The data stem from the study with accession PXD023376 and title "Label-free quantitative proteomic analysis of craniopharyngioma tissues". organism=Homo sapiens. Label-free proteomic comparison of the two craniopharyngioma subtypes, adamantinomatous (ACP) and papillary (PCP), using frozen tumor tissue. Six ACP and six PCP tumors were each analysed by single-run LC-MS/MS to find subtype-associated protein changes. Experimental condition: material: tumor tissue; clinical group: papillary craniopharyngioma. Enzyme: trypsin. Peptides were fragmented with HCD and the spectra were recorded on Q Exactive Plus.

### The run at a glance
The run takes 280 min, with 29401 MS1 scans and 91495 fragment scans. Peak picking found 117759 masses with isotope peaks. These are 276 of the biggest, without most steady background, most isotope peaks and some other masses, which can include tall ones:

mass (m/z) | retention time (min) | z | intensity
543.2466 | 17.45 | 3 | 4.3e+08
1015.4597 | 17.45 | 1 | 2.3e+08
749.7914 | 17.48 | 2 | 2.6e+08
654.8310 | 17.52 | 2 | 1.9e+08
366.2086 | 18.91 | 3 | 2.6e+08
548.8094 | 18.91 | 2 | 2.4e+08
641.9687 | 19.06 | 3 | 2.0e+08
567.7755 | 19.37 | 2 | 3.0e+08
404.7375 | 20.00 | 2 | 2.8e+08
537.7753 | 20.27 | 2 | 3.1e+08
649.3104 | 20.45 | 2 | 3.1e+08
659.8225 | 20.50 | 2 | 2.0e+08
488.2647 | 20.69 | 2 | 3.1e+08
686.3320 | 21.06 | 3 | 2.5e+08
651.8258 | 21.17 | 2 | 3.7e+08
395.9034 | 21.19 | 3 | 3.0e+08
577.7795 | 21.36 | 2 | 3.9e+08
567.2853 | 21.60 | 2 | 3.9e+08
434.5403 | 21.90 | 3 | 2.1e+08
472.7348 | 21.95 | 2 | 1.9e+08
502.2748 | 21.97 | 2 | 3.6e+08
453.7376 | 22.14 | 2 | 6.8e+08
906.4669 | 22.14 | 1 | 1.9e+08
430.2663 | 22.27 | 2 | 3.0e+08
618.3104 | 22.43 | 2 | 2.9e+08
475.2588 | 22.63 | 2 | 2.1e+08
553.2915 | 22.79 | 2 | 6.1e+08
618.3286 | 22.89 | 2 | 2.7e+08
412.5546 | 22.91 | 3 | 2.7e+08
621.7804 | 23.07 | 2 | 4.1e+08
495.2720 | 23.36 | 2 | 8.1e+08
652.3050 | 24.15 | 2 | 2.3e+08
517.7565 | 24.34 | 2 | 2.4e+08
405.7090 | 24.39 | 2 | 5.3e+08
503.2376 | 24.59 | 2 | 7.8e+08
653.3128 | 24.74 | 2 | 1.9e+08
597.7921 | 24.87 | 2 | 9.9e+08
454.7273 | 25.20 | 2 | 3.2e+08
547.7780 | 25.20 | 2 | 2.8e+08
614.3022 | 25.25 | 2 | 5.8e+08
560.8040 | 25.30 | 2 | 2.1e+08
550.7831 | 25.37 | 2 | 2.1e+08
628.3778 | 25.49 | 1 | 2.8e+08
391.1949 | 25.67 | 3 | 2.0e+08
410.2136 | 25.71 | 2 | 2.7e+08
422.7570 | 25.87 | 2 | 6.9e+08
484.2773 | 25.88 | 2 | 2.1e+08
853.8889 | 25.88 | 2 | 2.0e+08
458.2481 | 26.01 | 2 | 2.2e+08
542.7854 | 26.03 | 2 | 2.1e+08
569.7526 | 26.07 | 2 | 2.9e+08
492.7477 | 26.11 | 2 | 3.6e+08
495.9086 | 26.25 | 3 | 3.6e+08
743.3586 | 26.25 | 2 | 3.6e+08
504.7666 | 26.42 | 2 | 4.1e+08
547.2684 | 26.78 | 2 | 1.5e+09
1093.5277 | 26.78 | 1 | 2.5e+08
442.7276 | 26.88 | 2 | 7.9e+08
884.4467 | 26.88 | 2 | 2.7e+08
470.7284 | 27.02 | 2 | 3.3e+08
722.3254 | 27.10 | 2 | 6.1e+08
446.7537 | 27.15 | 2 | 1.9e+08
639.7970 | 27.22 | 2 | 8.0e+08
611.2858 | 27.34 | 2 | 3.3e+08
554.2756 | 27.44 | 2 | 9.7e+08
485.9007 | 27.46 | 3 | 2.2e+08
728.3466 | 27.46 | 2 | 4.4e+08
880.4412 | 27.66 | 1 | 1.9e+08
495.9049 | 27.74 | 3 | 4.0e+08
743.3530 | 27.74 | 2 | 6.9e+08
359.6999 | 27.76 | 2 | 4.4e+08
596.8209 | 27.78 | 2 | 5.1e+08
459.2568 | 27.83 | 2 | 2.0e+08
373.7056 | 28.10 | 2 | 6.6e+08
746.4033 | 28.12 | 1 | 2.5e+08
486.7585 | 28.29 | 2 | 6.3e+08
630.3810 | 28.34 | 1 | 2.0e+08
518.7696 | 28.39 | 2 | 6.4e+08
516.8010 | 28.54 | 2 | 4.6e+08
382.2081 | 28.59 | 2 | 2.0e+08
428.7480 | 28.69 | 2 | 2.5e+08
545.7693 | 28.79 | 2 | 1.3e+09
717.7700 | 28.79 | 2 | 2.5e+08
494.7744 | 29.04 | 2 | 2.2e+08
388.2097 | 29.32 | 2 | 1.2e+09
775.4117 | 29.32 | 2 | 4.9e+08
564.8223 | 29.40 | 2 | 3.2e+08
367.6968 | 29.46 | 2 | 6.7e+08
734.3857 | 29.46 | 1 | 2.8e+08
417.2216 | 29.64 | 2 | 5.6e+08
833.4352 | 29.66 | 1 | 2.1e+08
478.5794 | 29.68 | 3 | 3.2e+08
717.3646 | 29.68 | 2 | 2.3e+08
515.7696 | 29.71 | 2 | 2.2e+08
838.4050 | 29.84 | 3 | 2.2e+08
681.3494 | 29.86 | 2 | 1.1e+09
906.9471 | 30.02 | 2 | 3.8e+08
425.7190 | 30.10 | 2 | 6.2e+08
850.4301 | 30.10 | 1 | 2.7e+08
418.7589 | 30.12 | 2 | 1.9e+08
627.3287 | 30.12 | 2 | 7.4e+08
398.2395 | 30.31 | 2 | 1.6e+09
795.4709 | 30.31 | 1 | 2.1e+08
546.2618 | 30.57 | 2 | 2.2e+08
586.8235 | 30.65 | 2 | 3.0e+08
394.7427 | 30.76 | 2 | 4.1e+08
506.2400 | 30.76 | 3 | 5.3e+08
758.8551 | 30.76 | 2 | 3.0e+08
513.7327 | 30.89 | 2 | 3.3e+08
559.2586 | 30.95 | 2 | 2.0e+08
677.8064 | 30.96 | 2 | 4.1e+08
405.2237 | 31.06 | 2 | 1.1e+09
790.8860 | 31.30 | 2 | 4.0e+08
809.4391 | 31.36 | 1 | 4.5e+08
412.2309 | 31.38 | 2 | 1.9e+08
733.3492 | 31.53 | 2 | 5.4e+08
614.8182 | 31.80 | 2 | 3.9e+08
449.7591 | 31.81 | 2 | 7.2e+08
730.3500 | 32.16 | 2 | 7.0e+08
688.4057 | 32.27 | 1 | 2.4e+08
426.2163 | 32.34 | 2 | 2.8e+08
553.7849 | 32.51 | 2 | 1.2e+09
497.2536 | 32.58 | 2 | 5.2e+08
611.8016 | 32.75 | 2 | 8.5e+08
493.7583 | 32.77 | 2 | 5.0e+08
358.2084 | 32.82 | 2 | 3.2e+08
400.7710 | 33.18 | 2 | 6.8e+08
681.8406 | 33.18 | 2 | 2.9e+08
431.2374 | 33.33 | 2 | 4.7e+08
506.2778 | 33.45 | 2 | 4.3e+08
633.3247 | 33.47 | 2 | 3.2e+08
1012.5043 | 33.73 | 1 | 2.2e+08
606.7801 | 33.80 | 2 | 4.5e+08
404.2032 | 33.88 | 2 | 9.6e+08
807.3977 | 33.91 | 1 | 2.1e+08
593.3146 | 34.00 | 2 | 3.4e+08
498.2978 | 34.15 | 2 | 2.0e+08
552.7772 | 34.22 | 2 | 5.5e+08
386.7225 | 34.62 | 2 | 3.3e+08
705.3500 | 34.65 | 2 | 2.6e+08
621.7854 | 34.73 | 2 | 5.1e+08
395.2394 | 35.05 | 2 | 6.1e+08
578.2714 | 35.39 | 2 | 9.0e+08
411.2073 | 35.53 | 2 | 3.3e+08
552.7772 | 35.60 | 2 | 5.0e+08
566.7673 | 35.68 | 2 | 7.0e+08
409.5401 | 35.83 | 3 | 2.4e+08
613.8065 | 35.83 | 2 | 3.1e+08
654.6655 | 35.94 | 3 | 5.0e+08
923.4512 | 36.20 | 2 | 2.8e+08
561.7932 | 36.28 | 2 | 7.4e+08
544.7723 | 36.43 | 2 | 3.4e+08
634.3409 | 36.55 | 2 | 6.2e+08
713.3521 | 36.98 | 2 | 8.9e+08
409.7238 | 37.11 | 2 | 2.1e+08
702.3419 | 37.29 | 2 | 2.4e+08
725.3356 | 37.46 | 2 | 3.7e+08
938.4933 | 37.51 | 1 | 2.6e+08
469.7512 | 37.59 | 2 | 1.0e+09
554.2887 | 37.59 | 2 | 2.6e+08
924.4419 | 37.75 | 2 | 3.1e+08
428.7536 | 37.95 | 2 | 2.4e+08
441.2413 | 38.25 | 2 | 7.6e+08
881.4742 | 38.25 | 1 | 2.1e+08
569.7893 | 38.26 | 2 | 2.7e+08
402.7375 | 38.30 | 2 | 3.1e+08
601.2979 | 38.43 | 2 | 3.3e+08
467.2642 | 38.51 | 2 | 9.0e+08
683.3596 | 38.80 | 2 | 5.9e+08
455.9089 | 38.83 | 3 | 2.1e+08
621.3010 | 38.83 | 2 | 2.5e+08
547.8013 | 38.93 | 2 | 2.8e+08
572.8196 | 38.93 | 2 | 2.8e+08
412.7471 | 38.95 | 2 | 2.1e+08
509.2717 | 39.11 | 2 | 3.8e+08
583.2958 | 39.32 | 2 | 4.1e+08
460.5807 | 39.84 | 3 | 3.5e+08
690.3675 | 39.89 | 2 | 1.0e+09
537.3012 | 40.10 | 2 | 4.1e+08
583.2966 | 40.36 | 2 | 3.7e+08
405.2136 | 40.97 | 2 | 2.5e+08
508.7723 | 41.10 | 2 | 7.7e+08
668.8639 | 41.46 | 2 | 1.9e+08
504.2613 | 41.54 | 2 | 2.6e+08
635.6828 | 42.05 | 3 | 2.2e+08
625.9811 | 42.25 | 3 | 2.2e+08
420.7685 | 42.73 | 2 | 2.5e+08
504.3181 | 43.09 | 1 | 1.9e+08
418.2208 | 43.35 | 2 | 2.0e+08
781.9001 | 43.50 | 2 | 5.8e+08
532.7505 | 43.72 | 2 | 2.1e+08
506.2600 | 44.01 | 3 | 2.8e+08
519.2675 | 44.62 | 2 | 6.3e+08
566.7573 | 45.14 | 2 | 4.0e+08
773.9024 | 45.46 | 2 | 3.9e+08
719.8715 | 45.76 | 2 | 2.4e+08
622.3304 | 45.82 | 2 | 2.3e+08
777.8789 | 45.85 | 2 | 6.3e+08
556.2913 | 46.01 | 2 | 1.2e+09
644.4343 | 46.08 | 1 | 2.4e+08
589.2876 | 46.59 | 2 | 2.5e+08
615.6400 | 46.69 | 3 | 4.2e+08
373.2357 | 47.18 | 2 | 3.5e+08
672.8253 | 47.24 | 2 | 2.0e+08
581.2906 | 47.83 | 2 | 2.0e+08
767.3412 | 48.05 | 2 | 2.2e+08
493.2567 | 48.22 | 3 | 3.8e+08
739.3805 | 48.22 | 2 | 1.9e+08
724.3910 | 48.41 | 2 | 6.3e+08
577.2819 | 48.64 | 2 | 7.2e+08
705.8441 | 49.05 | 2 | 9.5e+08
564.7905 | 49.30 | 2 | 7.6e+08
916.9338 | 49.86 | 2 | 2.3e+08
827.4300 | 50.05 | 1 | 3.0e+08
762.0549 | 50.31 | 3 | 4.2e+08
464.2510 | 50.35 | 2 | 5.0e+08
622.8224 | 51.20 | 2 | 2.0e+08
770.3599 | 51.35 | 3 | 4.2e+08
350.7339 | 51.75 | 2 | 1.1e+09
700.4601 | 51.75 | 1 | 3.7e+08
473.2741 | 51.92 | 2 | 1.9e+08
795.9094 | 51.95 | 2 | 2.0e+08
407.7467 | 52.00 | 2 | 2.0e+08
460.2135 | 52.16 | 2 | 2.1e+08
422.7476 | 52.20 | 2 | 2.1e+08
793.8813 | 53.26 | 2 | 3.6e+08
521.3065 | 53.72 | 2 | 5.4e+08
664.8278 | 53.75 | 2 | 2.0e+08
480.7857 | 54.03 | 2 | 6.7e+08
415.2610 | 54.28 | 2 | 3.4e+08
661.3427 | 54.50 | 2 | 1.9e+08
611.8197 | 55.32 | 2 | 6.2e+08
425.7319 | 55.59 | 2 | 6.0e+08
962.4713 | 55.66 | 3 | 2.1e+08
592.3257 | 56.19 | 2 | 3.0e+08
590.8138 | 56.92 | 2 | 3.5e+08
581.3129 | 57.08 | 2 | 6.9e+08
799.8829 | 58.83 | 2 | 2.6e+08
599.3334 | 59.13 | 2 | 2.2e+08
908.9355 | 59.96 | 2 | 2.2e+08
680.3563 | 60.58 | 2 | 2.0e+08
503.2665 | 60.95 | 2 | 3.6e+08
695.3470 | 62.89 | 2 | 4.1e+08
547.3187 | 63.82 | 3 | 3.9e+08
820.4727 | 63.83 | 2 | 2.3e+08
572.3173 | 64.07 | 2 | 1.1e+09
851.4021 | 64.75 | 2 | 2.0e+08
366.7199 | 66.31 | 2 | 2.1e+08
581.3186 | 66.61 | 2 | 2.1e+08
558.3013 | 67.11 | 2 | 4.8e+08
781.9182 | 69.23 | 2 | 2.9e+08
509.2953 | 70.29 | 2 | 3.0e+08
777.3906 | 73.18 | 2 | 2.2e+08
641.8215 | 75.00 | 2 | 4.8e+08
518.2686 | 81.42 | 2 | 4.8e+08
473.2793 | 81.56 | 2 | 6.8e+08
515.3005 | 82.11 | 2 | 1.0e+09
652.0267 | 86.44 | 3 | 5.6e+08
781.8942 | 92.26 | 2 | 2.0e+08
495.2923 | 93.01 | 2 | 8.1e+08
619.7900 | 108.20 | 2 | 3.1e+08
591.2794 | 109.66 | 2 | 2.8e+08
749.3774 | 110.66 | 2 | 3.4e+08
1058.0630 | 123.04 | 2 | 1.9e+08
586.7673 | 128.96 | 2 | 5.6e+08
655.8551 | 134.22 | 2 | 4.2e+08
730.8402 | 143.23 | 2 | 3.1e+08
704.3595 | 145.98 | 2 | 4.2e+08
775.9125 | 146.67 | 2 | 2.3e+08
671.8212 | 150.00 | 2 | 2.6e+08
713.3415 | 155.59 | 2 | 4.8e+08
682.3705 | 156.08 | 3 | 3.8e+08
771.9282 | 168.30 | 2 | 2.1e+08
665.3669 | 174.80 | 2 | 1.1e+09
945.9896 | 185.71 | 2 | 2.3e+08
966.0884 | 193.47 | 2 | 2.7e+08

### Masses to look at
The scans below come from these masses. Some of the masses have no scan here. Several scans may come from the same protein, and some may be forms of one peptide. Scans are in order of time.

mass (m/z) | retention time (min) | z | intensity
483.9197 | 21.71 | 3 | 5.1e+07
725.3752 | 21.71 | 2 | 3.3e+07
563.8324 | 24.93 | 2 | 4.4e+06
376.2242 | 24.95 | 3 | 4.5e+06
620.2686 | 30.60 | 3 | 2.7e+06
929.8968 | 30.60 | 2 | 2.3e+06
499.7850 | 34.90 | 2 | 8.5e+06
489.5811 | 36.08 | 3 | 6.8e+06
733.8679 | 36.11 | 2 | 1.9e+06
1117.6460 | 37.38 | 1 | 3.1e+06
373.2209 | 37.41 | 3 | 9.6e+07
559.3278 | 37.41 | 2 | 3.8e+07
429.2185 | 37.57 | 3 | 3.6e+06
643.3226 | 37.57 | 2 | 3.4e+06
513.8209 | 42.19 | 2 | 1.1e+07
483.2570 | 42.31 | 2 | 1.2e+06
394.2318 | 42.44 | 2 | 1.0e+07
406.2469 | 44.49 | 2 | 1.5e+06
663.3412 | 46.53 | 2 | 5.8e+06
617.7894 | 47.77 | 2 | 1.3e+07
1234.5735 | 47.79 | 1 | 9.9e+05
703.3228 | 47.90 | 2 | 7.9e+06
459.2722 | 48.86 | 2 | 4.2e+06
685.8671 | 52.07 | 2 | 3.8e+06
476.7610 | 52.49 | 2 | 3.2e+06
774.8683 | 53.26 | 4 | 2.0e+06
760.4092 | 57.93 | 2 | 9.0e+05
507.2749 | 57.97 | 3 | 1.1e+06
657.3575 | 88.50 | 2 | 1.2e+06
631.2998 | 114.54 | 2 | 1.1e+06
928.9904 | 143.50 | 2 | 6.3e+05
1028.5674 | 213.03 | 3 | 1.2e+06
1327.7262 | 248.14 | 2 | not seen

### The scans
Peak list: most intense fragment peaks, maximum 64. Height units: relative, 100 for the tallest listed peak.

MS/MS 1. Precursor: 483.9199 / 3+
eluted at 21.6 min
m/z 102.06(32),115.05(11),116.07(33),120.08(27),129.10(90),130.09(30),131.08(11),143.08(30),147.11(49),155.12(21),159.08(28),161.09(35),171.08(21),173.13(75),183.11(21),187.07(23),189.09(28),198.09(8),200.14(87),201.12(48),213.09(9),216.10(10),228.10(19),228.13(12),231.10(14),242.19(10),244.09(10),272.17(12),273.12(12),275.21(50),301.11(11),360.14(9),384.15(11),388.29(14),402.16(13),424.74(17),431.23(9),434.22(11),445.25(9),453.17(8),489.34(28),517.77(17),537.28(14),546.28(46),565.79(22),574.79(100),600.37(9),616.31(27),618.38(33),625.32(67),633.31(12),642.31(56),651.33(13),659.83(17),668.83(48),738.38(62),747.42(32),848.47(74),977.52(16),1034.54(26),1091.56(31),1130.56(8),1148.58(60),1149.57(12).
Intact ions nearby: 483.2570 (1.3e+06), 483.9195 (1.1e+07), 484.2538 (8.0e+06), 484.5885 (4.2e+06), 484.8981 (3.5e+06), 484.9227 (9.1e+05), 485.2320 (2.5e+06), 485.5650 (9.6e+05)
Peptide: ISTGGGETEETLKK
Certainty: 99%
Source protein: Periostin (POSTN, Q15063)
Peak identities: immonium E (102.06) | internal GG (115.05) | y1-H2O (129.10) | y1-NH3 (130.09) | internal TG-CO (131.08) | y1 (147.11) | internal TG (159.08) | internal ST-CO (161.09) | internal ST-H2O (171.08) | a2 (173.13) | b2-H2O (183.11) | internal GE (187.07) | internal ST (189.09) | internal TGG-H2O (198.09) | b2 (201.12) | internal ET-H2O (213.09) | internal TGG (216.10) | internal ET (231.10) | internal LK (242.19) | internal GGE (244.09) | internal TGGG (273.12) | y2 (275.21) | internal GGGE (301.11) | internal ETE (360.14) | y3 (388.29) | y7++ (424.74) | y4 (489.34) | y9++ (517.77) | y10-H2O++ (537.28) | y10++ (546.28) | y11-H2O++ (565.79) | y11++ (574.79) | y5-H2O (600.37) | y12-H2O++ (616.31) | y5 (618.38) | y12++ (625.32) | y13-H2O++ (659.83) | y13++ (668.83) | y6 (747.42) | y7 (848.47) | y8 (977.52) | y9 (1034.54) | y10 (1091.56) | y11 (1148.58)

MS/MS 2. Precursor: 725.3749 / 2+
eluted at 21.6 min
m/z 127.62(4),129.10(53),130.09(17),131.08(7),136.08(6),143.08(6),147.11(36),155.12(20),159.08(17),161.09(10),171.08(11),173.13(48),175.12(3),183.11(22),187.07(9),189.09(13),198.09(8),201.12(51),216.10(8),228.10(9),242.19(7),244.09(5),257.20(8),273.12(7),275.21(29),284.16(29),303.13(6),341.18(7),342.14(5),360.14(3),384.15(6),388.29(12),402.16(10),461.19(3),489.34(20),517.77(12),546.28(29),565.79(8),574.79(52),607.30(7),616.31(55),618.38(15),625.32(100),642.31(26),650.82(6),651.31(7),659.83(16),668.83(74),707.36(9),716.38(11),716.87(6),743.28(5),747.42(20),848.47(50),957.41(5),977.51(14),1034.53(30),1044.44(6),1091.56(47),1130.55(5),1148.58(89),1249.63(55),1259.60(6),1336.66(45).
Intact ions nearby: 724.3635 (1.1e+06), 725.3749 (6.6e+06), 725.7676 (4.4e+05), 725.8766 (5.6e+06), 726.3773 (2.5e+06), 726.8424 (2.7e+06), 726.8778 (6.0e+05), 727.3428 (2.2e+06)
The same neutral mass as scan 1, at another charge and at about the same time. Shared peaks include scan 1's y9, y9++, y10, y10++, y11, y11++, y12++ and y13++.
Peptide: ISTGGGETEETLKK
Certainty: 99%
Source protein: Periostin (POSTN, Q15063)
Peak identities: y1-H2O (129.10) | y1-NH3 (130.09) | internal TG-CO (131.08) | y1 (147.11) | internal TG (159.08) | internal ST-CO (161.09) | internal ST-H2O (171.08) | a2 (173.13) | b2-H2O (183.11) | internal GE (187.07) | internal ST (189.09) | internal TGG-H2O (198.09) | b2 (201.12) | internal TGG (216.10) | internal LK (242.19) | internal GGE (244.09) | y2-H2O (257.20) | internal TGGG (273.12) | y2 (275.21) | b3-H2O (284.16) | internal STGG (303.13) | b4-H2O (341.18) | internal ETE (360.14) | y3 (388.29) | y4 (489.34) | y9++ (517.77) | y10++ (546.28) | y11-H2O++ (565.79) | y11++ (574.79) | y12-H2O++ (616.31) | y5 (618.38) | y12++ (625.32) | y13-H2O++ (659.83) | y13++ (668.83) | p-H2O++ (716.38) | p-NH3++ (716.87) | y6 (747.42) | y7 (848.47) | y8 (977.51) | y9 (1034.53) | b11-H2O (1044.44) | y10 (1091.56) | y11 (1148.58) | y12 (1249.63) | y13 (1336.66)

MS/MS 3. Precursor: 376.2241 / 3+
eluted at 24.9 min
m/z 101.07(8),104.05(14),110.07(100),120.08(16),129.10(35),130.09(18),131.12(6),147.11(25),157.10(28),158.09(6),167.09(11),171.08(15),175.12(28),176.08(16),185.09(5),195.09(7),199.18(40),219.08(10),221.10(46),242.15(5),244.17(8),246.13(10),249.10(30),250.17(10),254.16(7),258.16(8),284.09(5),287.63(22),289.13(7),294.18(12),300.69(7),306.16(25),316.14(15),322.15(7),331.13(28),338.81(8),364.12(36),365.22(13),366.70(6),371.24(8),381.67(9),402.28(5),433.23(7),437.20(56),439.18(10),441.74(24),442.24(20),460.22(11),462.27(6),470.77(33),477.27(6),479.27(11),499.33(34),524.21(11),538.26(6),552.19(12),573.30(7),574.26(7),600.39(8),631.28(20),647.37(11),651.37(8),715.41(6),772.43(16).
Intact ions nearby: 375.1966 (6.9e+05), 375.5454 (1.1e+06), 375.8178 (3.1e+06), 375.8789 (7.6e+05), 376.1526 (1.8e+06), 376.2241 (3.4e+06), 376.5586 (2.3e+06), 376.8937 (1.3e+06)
Peptide: LLQGDTPVRK
Certainty: 99%
Source protein: Periostin (POSTN, Q15063)
Peak identities: immonium Q (101.07) | y1-H2O (129.10) | y1-NH3 (130.09) | y1 (147.11) | a2 (199.18) | y4++ (250.17) | y5++ (300.69) | y3 (402.28) | y8-H2O++ (441.74) | y8-NH3++ (442.24) | y4 (499.33) | y5 (600.39) | y6 (715.41) | y7 (772.43)

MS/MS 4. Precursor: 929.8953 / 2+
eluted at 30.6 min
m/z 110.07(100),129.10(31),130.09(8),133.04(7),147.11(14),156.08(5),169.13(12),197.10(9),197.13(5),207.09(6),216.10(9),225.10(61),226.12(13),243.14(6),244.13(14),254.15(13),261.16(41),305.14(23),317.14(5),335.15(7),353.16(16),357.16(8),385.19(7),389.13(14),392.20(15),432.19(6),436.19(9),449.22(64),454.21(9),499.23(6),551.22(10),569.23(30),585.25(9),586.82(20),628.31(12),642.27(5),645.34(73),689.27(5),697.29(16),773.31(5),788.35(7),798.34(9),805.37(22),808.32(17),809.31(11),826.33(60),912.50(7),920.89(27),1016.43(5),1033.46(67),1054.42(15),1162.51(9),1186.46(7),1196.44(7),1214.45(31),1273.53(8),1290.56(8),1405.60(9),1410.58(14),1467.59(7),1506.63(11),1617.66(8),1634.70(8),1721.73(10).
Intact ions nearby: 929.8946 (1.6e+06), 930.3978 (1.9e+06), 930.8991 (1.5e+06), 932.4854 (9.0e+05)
Peptide: HSQTDQEPMC(+57.02)PVGMNK
Certainty: 99%
Source protein: Collagen alpha-2(IV) chain (COL4A2, P08572)
Peak identities: immonium H (110.07) | y1-H2O (129.10) | y1-NH3 (130.09) | immonium C(cam) (133.04) | y1 (147.11) | internal PV-CO (169.13) | a2 (197.10) | internal PV (197.13) | b2-H2O (207.09) | internal SQ (216.10) | b2 (225.10) | y2-H2O (243.14) | y2-NH3 (244.13) | internal PVG (254.15) | y2 (261.16) | b3-H2O (335.15) | b3 (353.16) | internal C(+57.02)PV (357.16) | internal PVGM (385.19) | internal PMC(+57.02) (389.13) | y3 (392.20) | y4-NH3 (432.19) | b4-H2O (436.19) | y4 (449.22) | b4 (454.21) | internal PVGMN (499.23) | b5-H2O (551.22) | b5 (569.23) | internal PMC(+57.02)PV (585.25) | y6-NH3 (628.31) | internal PMC(+57.02)PVG (642.27) | y6 (645.34) | b6 (697.29) | y7-NH3 (788.35) | a7 (798.34) | y7 (805.37) | b7-H2O (808.32) | b7-NH3 (809.31) | b7 (826.33) | p-H2O++ (920.89) | y9-NH3 (1016.43) | y9 (1033.46) | b9 (1054.42) | y10 (1162.51) | a10 (1186.46) | b10-H2O (1196.44) | b10 (1214.45) | y11-NH3 (1273.53) | y11 (1290.56) | y12 (1405.60) | b12 (1410.58) | b13 (1467.59) | y13 (1506.63) | y14-NH3 (1617.66) | y14 (1634.70) | y15 (1721.73)

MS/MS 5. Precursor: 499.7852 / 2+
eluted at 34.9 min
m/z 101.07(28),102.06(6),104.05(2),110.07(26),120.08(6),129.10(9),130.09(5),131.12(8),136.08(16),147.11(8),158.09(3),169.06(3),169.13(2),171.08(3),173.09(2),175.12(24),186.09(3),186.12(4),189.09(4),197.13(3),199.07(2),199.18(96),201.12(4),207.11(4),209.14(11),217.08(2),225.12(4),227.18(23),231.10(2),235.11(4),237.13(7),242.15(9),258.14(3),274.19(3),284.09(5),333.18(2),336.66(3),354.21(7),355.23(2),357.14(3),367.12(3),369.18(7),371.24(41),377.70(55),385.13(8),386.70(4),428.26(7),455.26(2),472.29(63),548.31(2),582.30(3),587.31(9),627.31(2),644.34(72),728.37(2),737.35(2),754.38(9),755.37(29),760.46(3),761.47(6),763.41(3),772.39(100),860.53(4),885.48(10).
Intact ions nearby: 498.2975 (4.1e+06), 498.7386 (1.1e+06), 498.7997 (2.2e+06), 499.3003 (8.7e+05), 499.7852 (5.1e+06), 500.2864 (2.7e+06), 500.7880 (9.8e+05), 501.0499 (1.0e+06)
Against scan 3, this peptide measures about 128.09 Da lighter. Shifted by that mass: that scan's y3 to 274.19 (y2 here), y4 to 371.24 (y3 here), y5 to 472.29 (y4 here), y6 to 587.31 (y5 here), y7 to 644.34 (y6 here).
Peptide: LLQGDTPVR
Certainty: 99%
Source protein: Periostin (POSTN, Q15063)
Peak identities: immonium Q (101.07) | y1-NH3 (158.09) | internal PV-CO (169.13) | y1 (175.12) | internal QG (186.09) | internal DT-CO (189.09) | internal PV (197.13) | internal DT-H2O (199.07) | a2 (199.18) | internal DT (217.08) | b2 (227.18) | internal LQ (242.15) | y2 (274.19) | y3-NH3 (354.21) | b3 (355.23) | y3 (371.24) | y7-H2O++ (377.70) | y7++ (386.70) | y4-NH3 (455.26) | y4 (472.29) | y5 (587.31) | y6-NH3 (627.31) | y6 (644.34) | y7-H2O (754.38) | y7-NH3 (755.37) | y7 (772.39) | y8 (885.48)

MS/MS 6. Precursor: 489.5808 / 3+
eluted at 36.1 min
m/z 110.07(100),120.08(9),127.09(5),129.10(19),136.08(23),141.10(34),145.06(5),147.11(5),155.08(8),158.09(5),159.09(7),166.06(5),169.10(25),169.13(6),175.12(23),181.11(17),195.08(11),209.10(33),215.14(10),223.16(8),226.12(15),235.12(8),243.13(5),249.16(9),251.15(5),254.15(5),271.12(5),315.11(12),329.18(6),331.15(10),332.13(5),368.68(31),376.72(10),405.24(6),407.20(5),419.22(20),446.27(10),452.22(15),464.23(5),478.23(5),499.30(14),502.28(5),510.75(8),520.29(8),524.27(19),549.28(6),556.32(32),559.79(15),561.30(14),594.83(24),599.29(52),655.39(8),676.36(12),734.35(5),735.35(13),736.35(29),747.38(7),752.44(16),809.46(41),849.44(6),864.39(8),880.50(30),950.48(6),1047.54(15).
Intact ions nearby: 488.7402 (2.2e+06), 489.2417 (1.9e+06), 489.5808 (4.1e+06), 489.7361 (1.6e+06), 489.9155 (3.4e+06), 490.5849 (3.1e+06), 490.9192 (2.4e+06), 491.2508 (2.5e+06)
Peptide: NPHAPTIHFNYR
Certainty: 99%
Source protein: Oxygen-dependent coproporphyrinogen-III oxidase, mitochondrial (CPOX, P36551)
Peak identities: immonium H (110.07) | immonium F (120.08) | immonium Y (136.08) | y1-NH3 (158.09) | y1 (175.12) | b2-NH3 (195.08) | b3-H2O (331.15) | b3-NH3 (332.13) | y5++ (368.68) | internal HAPT (407.20) | y10+++ (419.22) | y3 (452.22) | y8++ (524.27) | y9++ (559.79) | y4 (599.29) | y5 (736.35) | y6 (849.44) | y7 (950.48) | y8 (1047.54)

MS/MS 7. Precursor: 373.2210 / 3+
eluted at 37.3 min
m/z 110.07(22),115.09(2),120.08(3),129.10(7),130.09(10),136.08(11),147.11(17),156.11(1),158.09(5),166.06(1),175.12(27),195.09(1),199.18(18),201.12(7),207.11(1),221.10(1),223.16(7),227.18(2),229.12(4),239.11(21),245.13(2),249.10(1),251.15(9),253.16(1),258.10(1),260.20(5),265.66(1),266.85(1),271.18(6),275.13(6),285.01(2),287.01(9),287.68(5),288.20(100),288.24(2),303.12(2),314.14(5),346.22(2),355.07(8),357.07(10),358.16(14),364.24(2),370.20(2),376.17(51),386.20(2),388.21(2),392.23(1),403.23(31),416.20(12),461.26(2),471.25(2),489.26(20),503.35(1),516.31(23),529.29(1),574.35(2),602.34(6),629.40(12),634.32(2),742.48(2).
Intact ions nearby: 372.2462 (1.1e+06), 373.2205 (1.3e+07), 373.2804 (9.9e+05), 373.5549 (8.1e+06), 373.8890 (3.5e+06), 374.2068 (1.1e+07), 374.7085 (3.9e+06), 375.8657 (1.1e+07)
Peptide: THHILIDLR
Certainty: 99%
Source protein: Tumor-associated calcium signal transducer 2 (TACSTD2, P09758)
Peak identities: immonium H (110.07) | y1-NH3 (158.09) | y1 (175.12) | internal IL-CO (199.18) | internal ID-CO (201.12) | b2-H2O (221.10) | internal HI-CO (223.16) | internal IL (227.18) | internal ID (229.12) | b2 (239.11) | b4++ (245.13) | internal HI (251.15) | y2-NH3 (271.18) | internal HH (275.13) | y2 (288.20) | b3-H2O (358.16) | internal HIL (364.24) | b3 (376.17) | y3-NH3 (386.20) | internal HHI (388.21) | y3 (403.23) | a4 (461.26) | b4-H2O (471.25) | b4 (489.26) | y4 (516.31) | b5 (602.34) | y5 (629.40) | y6 (742.48)

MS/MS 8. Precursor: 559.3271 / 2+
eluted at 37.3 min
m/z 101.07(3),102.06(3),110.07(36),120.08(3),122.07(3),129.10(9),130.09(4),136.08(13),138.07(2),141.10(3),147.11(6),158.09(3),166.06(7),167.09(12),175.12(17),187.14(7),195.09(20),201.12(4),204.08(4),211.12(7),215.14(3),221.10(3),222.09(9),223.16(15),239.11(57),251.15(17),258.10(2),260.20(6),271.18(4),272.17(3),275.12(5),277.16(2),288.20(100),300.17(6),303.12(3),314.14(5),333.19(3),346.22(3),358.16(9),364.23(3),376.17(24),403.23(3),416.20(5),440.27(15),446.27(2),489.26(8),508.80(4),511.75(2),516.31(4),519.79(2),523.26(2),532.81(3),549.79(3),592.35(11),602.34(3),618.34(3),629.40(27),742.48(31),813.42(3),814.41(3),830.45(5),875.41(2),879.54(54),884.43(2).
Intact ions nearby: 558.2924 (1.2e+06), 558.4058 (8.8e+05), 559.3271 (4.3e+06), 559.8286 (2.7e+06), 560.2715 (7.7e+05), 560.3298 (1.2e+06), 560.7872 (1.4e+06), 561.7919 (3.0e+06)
The same neutral mass as scan 7, at another charge and at about the same time. The peaks in common include that scan's b4, b5, y1, y2, y3, y4, y5 and y6.
Peptide: THHILIDLR
Certainty: 99%
Source protein: Tumor-associated calcium signal transducer 2 (TACSTD2, P09758)
Peak identities: immonium H (110.07) | y1-NH3 (158.09) | y1 (175.12) | a2 (211.12) | b2-H2O (221.10) | internal HI-CO (223.16) | b2 (239.11) | internal HI (251.15) | y2-NH3 (271.18) | internal HH (275.12) | y2 (288.20) | b3-H2O (358.16) | internal HIL (364.23) | b3 (376.17) | y3 (403.23) | y7++ (440.27) | b4 (489.26) | y8++ (508.80) | y4 (516.31) | b5 (602.34) | y5 (629.40) | y6 (742.48) | b7 (830.45) | y7 (879.54)

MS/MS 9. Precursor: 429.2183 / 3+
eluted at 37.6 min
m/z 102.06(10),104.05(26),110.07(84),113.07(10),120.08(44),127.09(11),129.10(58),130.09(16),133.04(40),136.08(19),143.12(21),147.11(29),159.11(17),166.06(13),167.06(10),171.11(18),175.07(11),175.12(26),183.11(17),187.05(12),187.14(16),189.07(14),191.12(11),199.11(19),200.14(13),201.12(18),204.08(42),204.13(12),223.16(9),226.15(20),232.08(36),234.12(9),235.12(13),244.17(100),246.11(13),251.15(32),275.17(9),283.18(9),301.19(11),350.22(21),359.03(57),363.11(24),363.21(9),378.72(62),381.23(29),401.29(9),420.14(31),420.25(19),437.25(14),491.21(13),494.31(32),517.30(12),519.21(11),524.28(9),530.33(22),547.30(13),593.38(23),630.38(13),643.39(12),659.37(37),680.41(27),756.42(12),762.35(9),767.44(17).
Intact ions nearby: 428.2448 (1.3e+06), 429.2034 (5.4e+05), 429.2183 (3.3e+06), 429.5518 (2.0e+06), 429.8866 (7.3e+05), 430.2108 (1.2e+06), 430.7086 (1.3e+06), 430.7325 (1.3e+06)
Peptide: C(+57.02)AMGVSSVIHPK
Certainty: 99%
Source protein: Oxygen-dependent coproporphyrinogen-III oxidase, mitochondrial (CPOX, P36551)
Peak identities: immonium M (104.05) | immonium H (110.07) | y1-H2O (129.10) | y1-NH3 (130.09) | a1 (133.04) | y1 (147.11) | internal SS (175.07) | internal MG (189.07) | y3++ (191.12) | a2 (204.08) | internal IH-CO (223.16) | y2-H2O (226.15) | b2 (232.08) | internal HP (235.12) | y2 (244.17) | internal IH (251.15) | internal VIH (350.22) | b3 (363.11) | y3-H2O (363.21) | y3 (381.23) | b4 (420.14) | internal SVIH (437.25) | a5 (491.21) | y4 (494.31) | b5 (519.21) | y5 (593.38) | y6 (680.41) | y7 (767.44)

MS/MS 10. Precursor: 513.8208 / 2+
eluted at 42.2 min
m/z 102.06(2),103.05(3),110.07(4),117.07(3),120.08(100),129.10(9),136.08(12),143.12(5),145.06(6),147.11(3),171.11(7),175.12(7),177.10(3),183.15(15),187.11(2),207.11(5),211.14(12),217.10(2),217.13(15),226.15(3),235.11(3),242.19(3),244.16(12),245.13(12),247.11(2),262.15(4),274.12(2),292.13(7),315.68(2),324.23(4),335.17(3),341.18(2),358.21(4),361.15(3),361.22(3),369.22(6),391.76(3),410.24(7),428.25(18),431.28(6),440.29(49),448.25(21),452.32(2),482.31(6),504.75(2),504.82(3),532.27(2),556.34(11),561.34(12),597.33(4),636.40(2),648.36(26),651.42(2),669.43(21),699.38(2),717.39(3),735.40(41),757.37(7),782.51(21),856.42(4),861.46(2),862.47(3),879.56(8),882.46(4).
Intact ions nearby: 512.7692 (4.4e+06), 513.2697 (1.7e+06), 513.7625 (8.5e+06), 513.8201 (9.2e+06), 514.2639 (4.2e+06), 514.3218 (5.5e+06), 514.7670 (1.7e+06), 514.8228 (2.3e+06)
Peptide: FPLLKPSPK
Certainty: 99%
Source protein: Isoleucine--tRNA ligase, mitochondrial (IARS2, Q9NSE4)
Peak identities: immonium F (120.08) | y1-H2O (129.10) | y1 (147.11) | internal PL-CO (183.15) | internal PL (211.14) | a2 (217.13) | y2-H2O (226.15) | internal LK (242.19) | y2 (244.16) | b2 (245.13) | internal PLL (324.23) | b3 (358.21) | y7++ (391.76) | y4-H2O (410.24) | y4 (428.25) | y8-H2O++ (431.28) | y8++ (440.29) | internal PLLK (452.32) | p-H2O++ (504.82) | y5 (556.34) | internal PLLKPS (636.40) | y6-H2O (651.42) | y6 (669.43) | y7 (782.51) | y8 (879.56)
Another precursor seems to contribute: SGFSSISVSR (2+), giving b2 (145.06) | y1 (175.12) | y2 (262.15) | b3 (292.13) | y3 (361.22) | y4 (448.25) | y5 (561.34) | y6 (648.36) | y7 (735.40) | y8 (882.46)

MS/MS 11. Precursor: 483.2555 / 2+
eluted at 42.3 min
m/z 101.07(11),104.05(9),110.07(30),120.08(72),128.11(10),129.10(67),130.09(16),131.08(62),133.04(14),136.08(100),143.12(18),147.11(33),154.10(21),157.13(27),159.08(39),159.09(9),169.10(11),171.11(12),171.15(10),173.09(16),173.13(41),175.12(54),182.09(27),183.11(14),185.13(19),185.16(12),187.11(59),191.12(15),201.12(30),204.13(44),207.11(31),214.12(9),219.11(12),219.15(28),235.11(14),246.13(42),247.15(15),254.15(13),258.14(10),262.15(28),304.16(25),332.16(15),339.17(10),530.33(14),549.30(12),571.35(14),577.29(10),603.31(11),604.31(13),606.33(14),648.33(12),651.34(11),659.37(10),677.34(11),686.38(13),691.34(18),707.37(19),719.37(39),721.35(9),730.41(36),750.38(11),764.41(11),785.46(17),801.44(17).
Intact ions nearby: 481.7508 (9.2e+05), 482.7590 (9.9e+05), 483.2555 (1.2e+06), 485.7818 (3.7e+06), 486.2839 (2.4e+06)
Peptide: VFAALSDSR
Certainty: 99%
Source protein: Serine/threonine-protein kinase MRCK gamma (CDC42BPG, Q6DT37)
Peak identities: immonium F (120.08) | y1 (175.12) | a2 (219.15) | b2 (247.15) | y2 (262.15) | y5 (577.29) | y6 (648.33) | y7 (719.37)

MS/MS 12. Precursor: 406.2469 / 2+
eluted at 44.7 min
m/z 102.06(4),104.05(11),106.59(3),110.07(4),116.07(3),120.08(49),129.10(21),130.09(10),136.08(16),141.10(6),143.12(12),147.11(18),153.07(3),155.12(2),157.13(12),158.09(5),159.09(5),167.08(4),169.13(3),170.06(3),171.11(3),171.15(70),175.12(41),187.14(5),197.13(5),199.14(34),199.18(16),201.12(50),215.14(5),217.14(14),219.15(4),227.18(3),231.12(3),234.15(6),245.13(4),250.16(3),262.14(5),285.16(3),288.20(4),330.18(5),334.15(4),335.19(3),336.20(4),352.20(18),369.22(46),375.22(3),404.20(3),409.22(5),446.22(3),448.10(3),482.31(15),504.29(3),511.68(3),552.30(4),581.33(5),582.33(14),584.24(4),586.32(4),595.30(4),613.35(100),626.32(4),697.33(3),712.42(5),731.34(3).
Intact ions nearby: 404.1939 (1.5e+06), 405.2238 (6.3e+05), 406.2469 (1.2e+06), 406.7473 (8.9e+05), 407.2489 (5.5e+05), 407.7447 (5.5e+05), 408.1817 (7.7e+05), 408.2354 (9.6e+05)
Peptide: VVMLPPR
Certainty: 98%
Source protein: Suppressor of tumorigenicity 14 protein (ST14, Q9Y5Y6)
Peak identities: immonium M (104.05) | y1-NH3 (158.09) | a2 (171.15) | y1 (175.12) | b2 (199.14) | internal ML-CO (217.14) | internal VM (231.12) | internal ML (245.13) | b3 (330.18) | y3-NH3 (352.20) | y3 (369.22) | y4 (482.31) | y5 (613.35) | y6 (712.42)

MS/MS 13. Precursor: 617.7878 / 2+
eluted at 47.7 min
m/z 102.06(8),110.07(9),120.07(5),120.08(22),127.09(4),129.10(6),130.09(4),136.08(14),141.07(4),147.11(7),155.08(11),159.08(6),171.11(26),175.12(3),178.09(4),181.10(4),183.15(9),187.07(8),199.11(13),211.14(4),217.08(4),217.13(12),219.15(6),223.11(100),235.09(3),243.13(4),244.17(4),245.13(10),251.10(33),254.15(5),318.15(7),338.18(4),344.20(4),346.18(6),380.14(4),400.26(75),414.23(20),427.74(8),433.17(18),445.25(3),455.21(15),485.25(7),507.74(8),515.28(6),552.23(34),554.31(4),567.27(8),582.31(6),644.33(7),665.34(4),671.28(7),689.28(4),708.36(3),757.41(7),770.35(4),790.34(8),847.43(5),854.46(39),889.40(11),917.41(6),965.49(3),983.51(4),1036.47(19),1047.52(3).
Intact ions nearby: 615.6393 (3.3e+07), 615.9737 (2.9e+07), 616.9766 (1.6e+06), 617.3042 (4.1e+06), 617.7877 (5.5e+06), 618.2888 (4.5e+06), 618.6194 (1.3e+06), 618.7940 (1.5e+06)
Peptide: TPFVTHPGYDT
Certainty: 99%
Source protein: Fibronectin (FN1, P02751)
Peak identities: y1-H2O (102.06) | immonium H (110.07) | y1 (120.07) | immonium F (120.08) | immonium Y (136.08) | a2 (171.11) | b2-H2O (181.10) | b2 (199.11) | y2-H2O (217.08) | y2 (235.09) | internal PGY (318.15) | internal VTH (338.18) | internal PFV (344.20) | b3 (346.18) | y3-H2O (380.14) | internal PGYD (433.17) | b4 (445.25) | internal FVTH (485.25) | y5 (552.23) | y10++ (567.27) | internal PFVTH (582.31) | b6-H2O (665.34) | y6-H2O (671.28) | y6 (689.28) | y7 (790.34) | y8 (889.40) | y9 (1036.47)

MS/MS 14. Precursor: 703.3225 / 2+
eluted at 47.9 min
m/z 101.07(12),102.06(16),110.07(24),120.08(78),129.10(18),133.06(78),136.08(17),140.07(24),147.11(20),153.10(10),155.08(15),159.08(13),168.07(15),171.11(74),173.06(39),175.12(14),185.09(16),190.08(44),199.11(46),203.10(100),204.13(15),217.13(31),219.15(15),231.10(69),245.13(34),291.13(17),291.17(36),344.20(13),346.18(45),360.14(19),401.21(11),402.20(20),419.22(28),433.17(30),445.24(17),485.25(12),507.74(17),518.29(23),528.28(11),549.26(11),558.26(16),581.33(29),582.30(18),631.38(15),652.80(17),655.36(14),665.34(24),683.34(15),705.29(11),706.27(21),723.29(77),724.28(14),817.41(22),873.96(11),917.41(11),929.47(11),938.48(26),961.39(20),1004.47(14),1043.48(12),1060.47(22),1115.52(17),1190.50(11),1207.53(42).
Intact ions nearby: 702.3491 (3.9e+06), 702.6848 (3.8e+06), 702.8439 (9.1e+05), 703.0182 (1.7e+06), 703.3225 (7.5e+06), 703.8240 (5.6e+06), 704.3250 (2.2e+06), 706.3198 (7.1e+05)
Against scan 13, the neutral mass is about 171.07 Da heavier. Recurring here: scan 13's b2, b3 and b4. Moved by the same mass, divided by the ion's charge: scan 13's y1 to 291.13 (y3 here), y5 to 723.29 (y7 here), y8 to 1060.47 (y10 here), y9 to 1207.53 (y11 here), y10++ to 652.80 (y12++ here).
Peptide: TPFVTHPGYDTGN
Certainty: 99%
Source protein: Fibronectin (FN1, P02751)
Peak identities: immonium H (110.07) | immonium F (120.08) | y1 (133.06) | immonium Y (136.08) | internal PG (155.08) | internal TG (159.08) | a2 (171.11) | y2-NH3 (173.06) | y2 (190.08) | b2 (199.11) | internal PF-CO (217.13) | internal PF (245.13) | y3 (291.13) | internal PFV (344.20) | b3 (346.18) | internal PGYD (433.17) | b4 (445.24) | internal FVTH (485.25) | b5-H2O (528.28) | b10-H2O++ (549.26) | b10++ (558.26) | internal PFVTH (582.30) | y12++ (652.80) | b6-H2O (665.34) | y7-H2O (705.29) | y7-NH3 (706.27) | y7 (723.29) | y10 (1060.47) | b10 (1115.52) | y11-NH3 (1190.50) | y11 (1207.53)

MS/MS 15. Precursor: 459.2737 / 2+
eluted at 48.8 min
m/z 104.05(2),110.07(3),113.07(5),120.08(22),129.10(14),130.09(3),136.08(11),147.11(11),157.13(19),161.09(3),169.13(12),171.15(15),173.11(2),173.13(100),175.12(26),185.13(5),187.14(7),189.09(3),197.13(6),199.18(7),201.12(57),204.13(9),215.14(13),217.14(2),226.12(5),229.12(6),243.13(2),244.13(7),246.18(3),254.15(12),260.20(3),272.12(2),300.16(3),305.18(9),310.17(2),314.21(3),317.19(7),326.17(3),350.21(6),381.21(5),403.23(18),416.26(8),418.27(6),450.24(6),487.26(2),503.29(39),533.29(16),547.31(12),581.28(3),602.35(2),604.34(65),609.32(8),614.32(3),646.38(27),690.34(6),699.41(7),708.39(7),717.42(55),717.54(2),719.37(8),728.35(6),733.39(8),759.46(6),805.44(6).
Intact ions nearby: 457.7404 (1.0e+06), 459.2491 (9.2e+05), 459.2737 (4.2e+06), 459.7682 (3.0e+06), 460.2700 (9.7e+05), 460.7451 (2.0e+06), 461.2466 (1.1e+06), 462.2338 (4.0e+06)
Peptide: SLLTSVAAR
Certainty: 99%
Source protein: Isoleucine--tRNA ligase, mitochondrial (IARS2, Q9NSE4)
Peak identities: internal TS-CO (161.09) | a2 (173.13) | y1 (175.12) | internal LT-CO (187.14) | internal TS (189.09) | internal LT-H2O (197.13) | b2 (201.12) | internal LT (215.14) | y3-NH3 (300.16) | b3 (314.21) | y3 (317.19) | y7-H2O++ (350.21) | y4 (416.26) | y5 (503.29) | y6 (604.34) | y7-H2O (699.41) | y7 (717.42)

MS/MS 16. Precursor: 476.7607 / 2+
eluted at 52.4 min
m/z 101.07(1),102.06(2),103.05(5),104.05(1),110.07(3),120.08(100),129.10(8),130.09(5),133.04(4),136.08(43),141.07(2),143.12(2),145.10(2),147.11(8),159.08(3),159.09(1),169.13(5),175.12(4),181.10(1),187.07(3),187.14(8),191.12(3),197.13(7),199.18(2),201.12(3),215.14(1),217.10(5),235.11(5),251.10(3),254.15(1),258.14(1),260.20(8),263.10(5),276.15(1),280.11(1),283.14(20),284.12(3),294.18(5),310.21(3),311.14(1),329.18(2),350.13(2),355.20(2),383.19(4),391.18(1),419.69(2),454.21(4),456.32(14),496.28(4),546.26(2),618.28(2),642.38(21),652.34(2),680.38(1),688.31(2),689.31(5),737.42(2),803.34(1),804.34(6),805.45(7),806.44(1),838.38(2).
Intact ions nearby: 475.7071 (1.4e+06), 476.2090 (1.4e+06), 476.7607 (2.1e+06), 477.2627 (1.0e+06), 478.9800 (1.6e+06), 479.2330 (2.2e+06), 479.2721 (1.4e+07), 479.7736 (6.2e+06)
Peptide: FYGEPVIK
Certainty: 98%
Source protein: Saccharopine dehydrogenase-like oxidoreductase (SCCPDH, Q8NBX0)
Peak identities: immonium E (102.06) | immonium F (120.08) | y1-H2O (129.10) | y1-NH3 (130.09) | immonium Y (136.08) | y1 (147.11) | internal GE-CO (159.08) | internal PV-CO (169.13) | internal GE (187.07) | internal PV (197.13) | y2 (260.20) | a2 (283.14) | internal GEP (284.12) | internal PVI (310.21) | b2 (311.14) | internal YGE (350.13) | internal GEPV (383.19) | y4 (456.32) | y6 (642.38) | y7 (805.45)

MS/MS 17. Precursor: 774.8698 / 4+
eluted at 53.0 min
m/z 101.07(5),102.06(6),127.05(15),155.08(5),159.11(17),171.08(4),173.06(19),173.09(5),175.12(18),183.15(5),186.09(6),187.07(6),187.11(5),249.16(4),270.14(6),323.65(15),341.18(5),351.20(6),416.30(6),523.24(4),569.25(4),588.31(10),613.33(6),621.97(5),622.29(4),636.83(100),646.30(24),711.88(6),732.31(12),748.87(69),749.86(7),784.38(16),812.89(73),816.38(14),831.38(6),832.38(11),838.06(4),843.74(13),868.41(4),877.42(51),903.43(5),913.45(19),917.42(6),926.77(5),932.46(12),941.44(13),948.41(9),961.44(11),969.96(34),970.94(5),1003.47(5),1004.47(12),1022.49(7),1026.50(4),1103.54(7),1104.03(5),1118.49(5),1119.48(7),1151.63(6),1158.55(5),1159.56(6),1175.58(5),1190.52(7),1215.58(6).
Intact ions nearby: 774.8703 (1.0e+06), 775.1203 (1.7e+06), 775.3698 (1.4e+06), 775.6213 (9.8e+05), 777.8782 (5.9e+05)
Peptide: GDEGPIGHQGPIGQEGAP(+15.99)GRP(+15.99)GSPGLP(+15.99)GMP(+15.99)GR
Certainty: 25%
Next best: GDEGPIGHQGPIGQEGAP(+15.99)GRP(+15.99)GSPGLP(+15.99)GM(+15.99)PGR, probability 5%; GDEGPIGHQGPIGQEGAP(+15.99)GRP(+15.99)GSPGLPGM(+15.99)P(+15.99)GR, probability 5%; anything else, probability 65%
The doubt is over which residue is modified.
Source protein: Collagen alpha-2(IV) chain (COL4A2, P08572), if the peptide is right
Peak identities (first sequence): immonium Q (101.07) | immonium E (102.06) | internal GP (155.08) | internal P(+15.99)G (171.08) | b2 (173.06) | y1 (175.12) | internal QG (186.09) | internal EG (187.07) | y6++ (323.65) | internal GLP(+15.99)G (341.18) | b11++ (523.24) | b6 (569.25) | y6 (646.30) | y15++ (748.87) | y16++ (784.38) | y17++ (812.89) | y18-H2O++ (868.41) | y18++ (877.42) | y9 (913.45) | y29+++ (932.46) | y19++ (941.44) | y20-NH3++ (961.44) | y20++ (969.96) | y21++ (1026.50) | y23++ (1103.54) | b12 (1158.55) | b12 13C (1159.56) | b13 (1215.58)

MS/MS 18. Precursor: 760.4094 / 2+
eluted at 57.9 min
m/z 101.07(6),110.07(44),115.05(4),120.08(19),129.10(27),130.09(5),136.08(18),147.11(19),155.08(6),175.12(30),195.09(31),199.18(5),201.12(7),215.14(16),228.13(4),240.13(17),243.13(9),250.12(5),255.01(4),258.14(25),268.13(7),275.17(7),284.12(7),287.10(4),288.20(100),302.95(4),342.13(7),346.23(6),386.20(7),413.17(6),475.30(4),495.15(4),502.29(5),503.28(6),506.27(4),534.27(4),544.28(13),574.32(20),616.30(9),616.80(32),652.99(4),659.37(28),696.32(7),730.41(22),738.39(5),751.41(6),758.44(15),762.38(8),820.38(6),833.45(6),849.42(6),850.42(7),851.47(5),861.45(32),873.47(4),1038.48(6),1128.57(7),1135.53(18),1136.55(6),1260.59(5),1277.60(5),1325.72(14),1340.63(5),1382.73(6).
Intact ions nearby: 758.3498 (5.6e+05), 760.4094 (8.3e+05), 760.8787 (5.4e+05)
Peptide: HGPEILDVPSTVQK
Certainty: 99%
Source protein: Fibronectin (FN1, P02751)
Peak identities: immonium Q (101.07) | immonium H (110.07) | y1-H2O (129.10) | y1-NH3 (130.09) | y1 (147.11) | b2 (195.09) | y2-NH3 (258.14) | y2 (275.17) | internal GPE (284.12) | y4 (475.30) | a5 (506.27) | b5 (534.27) | y6 (659.37) | p-H2O++ (751.41) | y7 (758.44) | b7 (762.38) | a8 (833.45) | b8 (861.45) | y8 (873.47) | b11-H2O (1128.57) | y12 (1325.72) | y13 (1382.73)

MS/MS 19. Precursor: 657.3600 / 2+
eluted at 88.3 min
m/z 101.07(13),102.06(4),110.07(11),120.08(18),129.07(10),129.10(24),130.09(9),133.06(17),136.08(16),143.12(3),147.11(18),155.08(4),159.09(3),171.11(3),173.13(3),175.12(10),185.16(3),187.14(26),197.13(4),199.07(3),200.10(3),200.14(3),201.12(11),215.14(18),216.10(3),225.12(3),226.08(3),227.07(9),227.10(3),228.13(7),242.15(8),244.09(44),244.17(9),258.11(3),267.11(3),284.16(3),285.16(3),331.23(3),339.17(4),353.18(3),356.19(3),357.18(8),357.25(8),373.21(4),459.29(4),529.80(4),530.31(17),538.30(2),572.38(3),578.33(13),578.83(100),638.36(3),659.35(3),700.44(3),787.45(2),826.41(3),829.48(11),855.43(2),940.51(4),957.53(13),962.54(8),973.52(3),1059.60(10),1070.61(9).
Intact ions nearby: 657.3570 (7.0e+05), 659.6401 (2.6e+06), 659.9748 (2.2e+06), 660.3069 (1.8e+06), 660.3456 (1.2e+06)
Peptide: DQLQEQLQALK
Certainty: 90%
Source protein: Nuclear mitotic apparatus protein 1 (NUMA1, Q14980)
Peak identities: immonium Q (101.07) | immonium E (102.06) | y1-H2O (129.10) | y1-NH3 (130.09) | y1 (147.11) | a2 (216.10) | b2-H2O (226.08) | b2-NH3 (227.07) | b2 (244.09) | y3 (331.23) | b3-H2O (339.17) | b3 (357.18) | y4 (459.29) | y5 (572.38) | y6 (700.44) | y7 (829.48) | y8-NH3 (940.51) | y8 (957.53) | y9 (1070.61)

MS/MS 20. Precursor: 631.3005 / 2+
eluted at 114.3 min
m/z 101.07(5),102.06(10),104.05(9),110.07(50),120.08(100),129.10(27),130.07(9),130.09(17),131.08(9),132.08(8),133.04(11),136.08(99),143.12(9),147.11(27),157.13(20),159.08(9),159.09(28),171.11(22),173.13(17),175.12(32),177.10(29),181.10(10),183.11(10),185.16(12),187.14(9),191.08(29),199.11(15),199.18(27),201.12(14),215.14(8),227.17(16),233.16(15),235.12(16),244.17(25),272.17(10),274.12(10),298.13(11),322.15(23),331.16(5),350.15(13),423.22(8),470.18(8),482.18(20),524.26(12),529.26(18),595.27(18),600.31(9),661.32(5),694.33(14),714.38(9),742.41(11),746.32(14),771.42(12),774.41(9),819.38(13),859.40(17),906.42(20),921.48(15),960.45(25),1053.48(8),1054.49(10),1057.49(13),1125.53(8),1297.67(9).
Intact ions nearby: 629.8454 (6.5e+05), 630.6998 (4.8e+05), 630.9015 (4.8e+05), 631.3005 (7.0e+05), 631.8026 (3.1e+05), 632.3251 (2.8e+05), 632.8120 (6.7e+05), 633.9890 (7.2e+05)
Peptide: GFPTIC(+57.02)YFEK
Certainty: 99%
Source protein: Protein disulfide-isomerase A5 (PDIA5, Q14554)
Peak identities: immonium E (102.06) | immonium F (120.08) | y1-H2O (129.10) | y1-NH3 (130.09) | immonium C(cam) (133.04) | immonium Y (136.08) | y1 (147.11) | a2 (177.10) | y3 (423.22) | y8++ (529.26) | y5 (746.32) | y6 (859.40) | y7 (960.45) | y8 (1057.49)

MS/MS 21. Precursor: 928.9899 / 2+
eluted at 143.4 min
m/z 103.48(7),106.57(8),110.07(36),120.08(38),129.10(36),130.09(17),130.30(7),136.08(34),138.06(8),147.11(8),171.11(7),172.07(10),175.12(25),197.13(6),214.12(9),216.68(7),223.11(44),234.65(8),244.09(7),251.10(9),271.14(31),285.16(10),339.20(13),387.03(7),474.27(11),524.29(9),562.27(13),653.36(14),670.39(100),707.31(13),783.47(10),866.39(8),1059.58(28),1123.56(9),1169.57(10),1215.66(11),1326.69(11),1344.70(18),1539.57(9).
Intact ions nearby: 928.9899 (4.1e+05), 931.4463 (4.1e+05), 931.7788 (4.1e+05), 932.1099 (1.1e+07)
Peptide: VNGLEEGVEFLPVNNVK
Certainty: 99%
Source protein: Suppressor of tumorigenicity 14 protein (ST14, Q9Y5Y6)
Peak identities: immonium F (120.08) | y1-H2O (129.10) | y1-NH3 (130.09) | y1 (147.11) | internal GL (171.11) | internal NG (172.07) | internal PV (197.13) | b2 (214.12) | b3 (271.14) | internal NGL (285.16) | y4 (474.27) | y6-NH3 (653.36) | y6 (670.39) | y7 (783.47) | y9 (1059.58) | b11-H2O (1169.57) | y11 (1215.66) | y12-H2O (1326.69) | y12 (1344.70)

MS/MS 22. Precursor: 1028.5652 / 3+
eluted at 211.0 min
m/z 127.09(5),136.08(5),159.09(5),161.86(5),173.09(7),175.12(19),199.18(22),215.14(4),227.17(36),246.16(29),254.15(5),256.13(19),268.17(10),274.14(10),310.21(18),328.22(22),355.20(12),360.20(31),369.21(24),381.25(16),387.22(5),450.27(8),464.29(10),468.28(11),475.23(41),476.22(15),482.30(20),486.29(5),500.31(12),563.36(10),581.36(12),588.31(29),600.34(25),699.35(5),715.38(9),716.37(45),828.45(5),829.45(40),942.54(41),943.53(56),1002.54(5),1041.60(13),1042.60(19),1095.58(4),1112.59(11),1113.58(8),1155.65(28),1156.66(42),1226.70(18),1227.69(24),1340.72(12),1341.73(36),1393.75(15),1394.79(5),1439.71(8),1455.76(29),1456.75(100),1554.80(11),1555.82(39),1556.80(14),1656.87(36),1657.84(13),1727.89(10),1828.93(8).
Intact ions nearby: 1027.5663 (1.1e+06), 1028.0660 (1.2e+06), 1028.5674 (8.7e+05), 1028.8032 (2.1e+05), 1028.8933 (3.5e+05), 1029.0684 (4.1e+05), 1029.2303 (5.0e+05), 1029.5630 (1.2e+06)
Peptide: IIEDLRAQIFANTVDNARIVLQIDNAR isolated at M+2
Certainty: 85%
Next best: anything else, probability 15%
Source protein: Keratin, type I cytoskeletal 18 (KRT18, P05783) (or a close relative)
Peak identities: y1 (175.12) | a2 (199.18) | b2 (227.17) | y2 (246.16) | a3 (328.22) | y3 (360.20) | y4 (475.23) | y5 (588.31) | b10++ (600.34) | y6 (716.37) | y7 (829.45) | y9 (1041.60) | y9 13C (1042.60)

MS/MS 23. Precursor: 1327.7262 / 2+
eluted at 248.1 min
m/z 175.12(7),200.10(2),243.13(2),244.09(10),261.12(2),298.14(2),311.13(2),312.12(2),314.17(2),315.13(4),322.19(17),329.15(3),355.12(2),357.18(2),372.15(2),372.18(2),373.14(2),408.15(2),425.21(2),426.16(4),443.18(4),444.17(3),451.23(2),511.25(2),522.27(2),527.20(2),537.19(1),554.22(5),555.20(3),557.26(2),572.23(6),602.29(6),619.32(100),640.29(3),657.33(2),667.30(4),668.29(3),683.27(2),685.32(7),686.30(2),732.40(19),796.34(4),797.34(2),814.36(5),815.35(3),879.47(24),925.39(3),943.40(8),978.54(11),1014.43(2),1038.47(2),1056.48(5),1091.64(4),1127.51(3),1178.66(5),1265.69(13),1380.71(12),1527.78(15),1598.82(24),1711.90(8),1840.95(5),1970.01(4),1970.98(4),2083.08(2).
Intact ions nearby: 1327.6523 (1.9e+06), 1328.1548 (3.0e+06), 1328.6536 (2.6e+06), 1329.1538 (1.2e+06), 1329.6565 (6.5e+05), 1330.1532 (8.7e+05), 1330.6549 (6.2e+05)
Peptide: EQLEAEGQALLLAKETLTGELAGLR isolated at M+1
Certainty: 35%
Next best: TTFHDGIVFSQRPVRLGERVALR, probability 20%; anything else, probability 45%
The evidence is split between these peptides.
Source protein: Rootletin (CROCC, Q5TZA2), if the peptide is right
Peak identities (first sequence): y1 (175.12)

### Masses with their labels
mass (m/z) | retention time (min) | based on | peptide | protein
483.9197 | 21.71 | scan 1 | ISTGGGETEETLKK | POSTN
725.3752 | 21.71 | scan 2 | ISTGGGETEETLKK | POSTN
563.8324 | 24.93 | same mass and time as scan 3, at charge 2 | LLQGDTPVRK | POSTN
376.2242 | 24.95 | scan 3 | LLQGDTPVRK | POSTN
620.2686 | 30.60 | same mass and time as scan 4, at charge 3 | HSQTDQEPMC(+57.02)PVGMNK | COL4A2
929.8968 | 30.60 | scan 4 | HSQTDQEPMC(+57.02)PVGMNK | COL4A2
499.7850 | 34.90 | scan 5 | LLQGDTPVR | POSTN
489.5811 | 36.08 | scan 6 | NPHAPTIHFNYR | CPOX
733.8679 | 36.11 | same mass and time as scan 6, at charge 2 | NPHAPTIHFNYR | CPOX
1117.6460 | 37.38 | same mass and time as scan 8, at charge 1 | THHILIDLR | TACSTD2
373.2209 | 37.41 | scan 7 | THHILIDLR | TACSTD2
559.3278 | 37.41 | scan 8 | THHILIDLR | TACSTD2
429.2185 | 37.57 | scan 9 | C(+57.02)AMGVSSVIHPK | CPOX
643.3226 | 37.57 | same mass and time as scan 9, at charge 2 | C(+57.02)AMGVSSVIHPK | CPOX
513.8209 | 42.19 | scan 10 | FPLLKPSPK | IARS2
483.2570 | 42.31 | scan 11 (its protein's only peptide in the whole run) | VFAALSDSR | CDC42BPG (rests on one peptide)
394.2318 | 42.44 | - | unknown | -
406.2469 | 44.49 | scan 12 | VVMLPPR | ST14
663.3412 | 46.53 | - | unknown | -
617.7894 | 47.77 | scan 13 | TPFVTHPGYDT | FN1
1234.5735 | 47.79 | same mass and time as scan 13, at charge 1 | TPFVTHPGYDT | FN1
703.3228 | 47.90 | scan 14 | TPFVTHPGYDTGN | FN1
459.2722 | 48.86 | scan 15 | SLLTSVAAR | IARS2
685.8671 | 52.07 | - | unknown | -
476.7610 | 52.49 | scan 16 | FYGEPVIK | SCCPDH
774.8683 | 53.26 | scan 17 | GDEGPIGHQGPIGQEGAP(+15.99)GRP(+15.99)GSPGLP(+15.99)GMP(+15.99)GR (only a guess) | COL4A2, if the peptide is right
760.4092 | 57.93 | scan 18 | HGPEILDVPSTVQK | FN1
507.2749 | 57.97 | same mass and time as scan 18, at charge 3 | HGPEILDVPSTVQK | FN1
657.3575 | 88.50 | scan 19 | DQLQEQLQALK | NUMA1
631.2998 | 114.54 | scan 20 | GFPTIC(+57.02)YFEK | PDIA5
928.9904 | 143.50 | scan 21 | VNGLEEGVEFLPVNNVK | ST14
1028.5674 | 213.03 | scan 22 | IIEDLRAQIFANTVDNARIVLQIDNAR isolated at M+2 | KRT18 (or a close relative)
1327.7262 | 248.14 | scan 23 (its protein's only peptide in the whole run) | EQLEAEGQALLLAKETLTGELAGLR isolated at M+1 (only a guess) | CROCC, if the peptide is right (rests on one peptide)

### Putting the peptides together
- Scans 1, 2, 3 and 5: 3 peptides of Periostin (POSTN, Q15063). These scans cover residues 765-778 and 807-816 of its 836 residues.
- Scans 6 and 9: 2 peptides of Oxygen-dependent coproporphyrinogen-III oxidase, mitochondrial (CPOX, P36551). These scans cover residues 239-262 of its 454 residues.
- Scans 10 and 15: 2 peptides of Isoleucine--tRNA ligase, mitochondrial (IARS2, Q9NSE4). These scans cover residues 273-281 and 635-643 of its 1012 residues.
- Scans 12 and 21: 2 peptides of Suppressor of tumorigenicity 14 protein (ST14, Q9Y5Y6). These scans cover residues 29-45 and 178-184 of its 855 residues.
- Scans 13, 14 and 18: 3 peptides of Fibronectin (FN1, P02751). These scans cover residues 2097-2123 of its 2477 residues.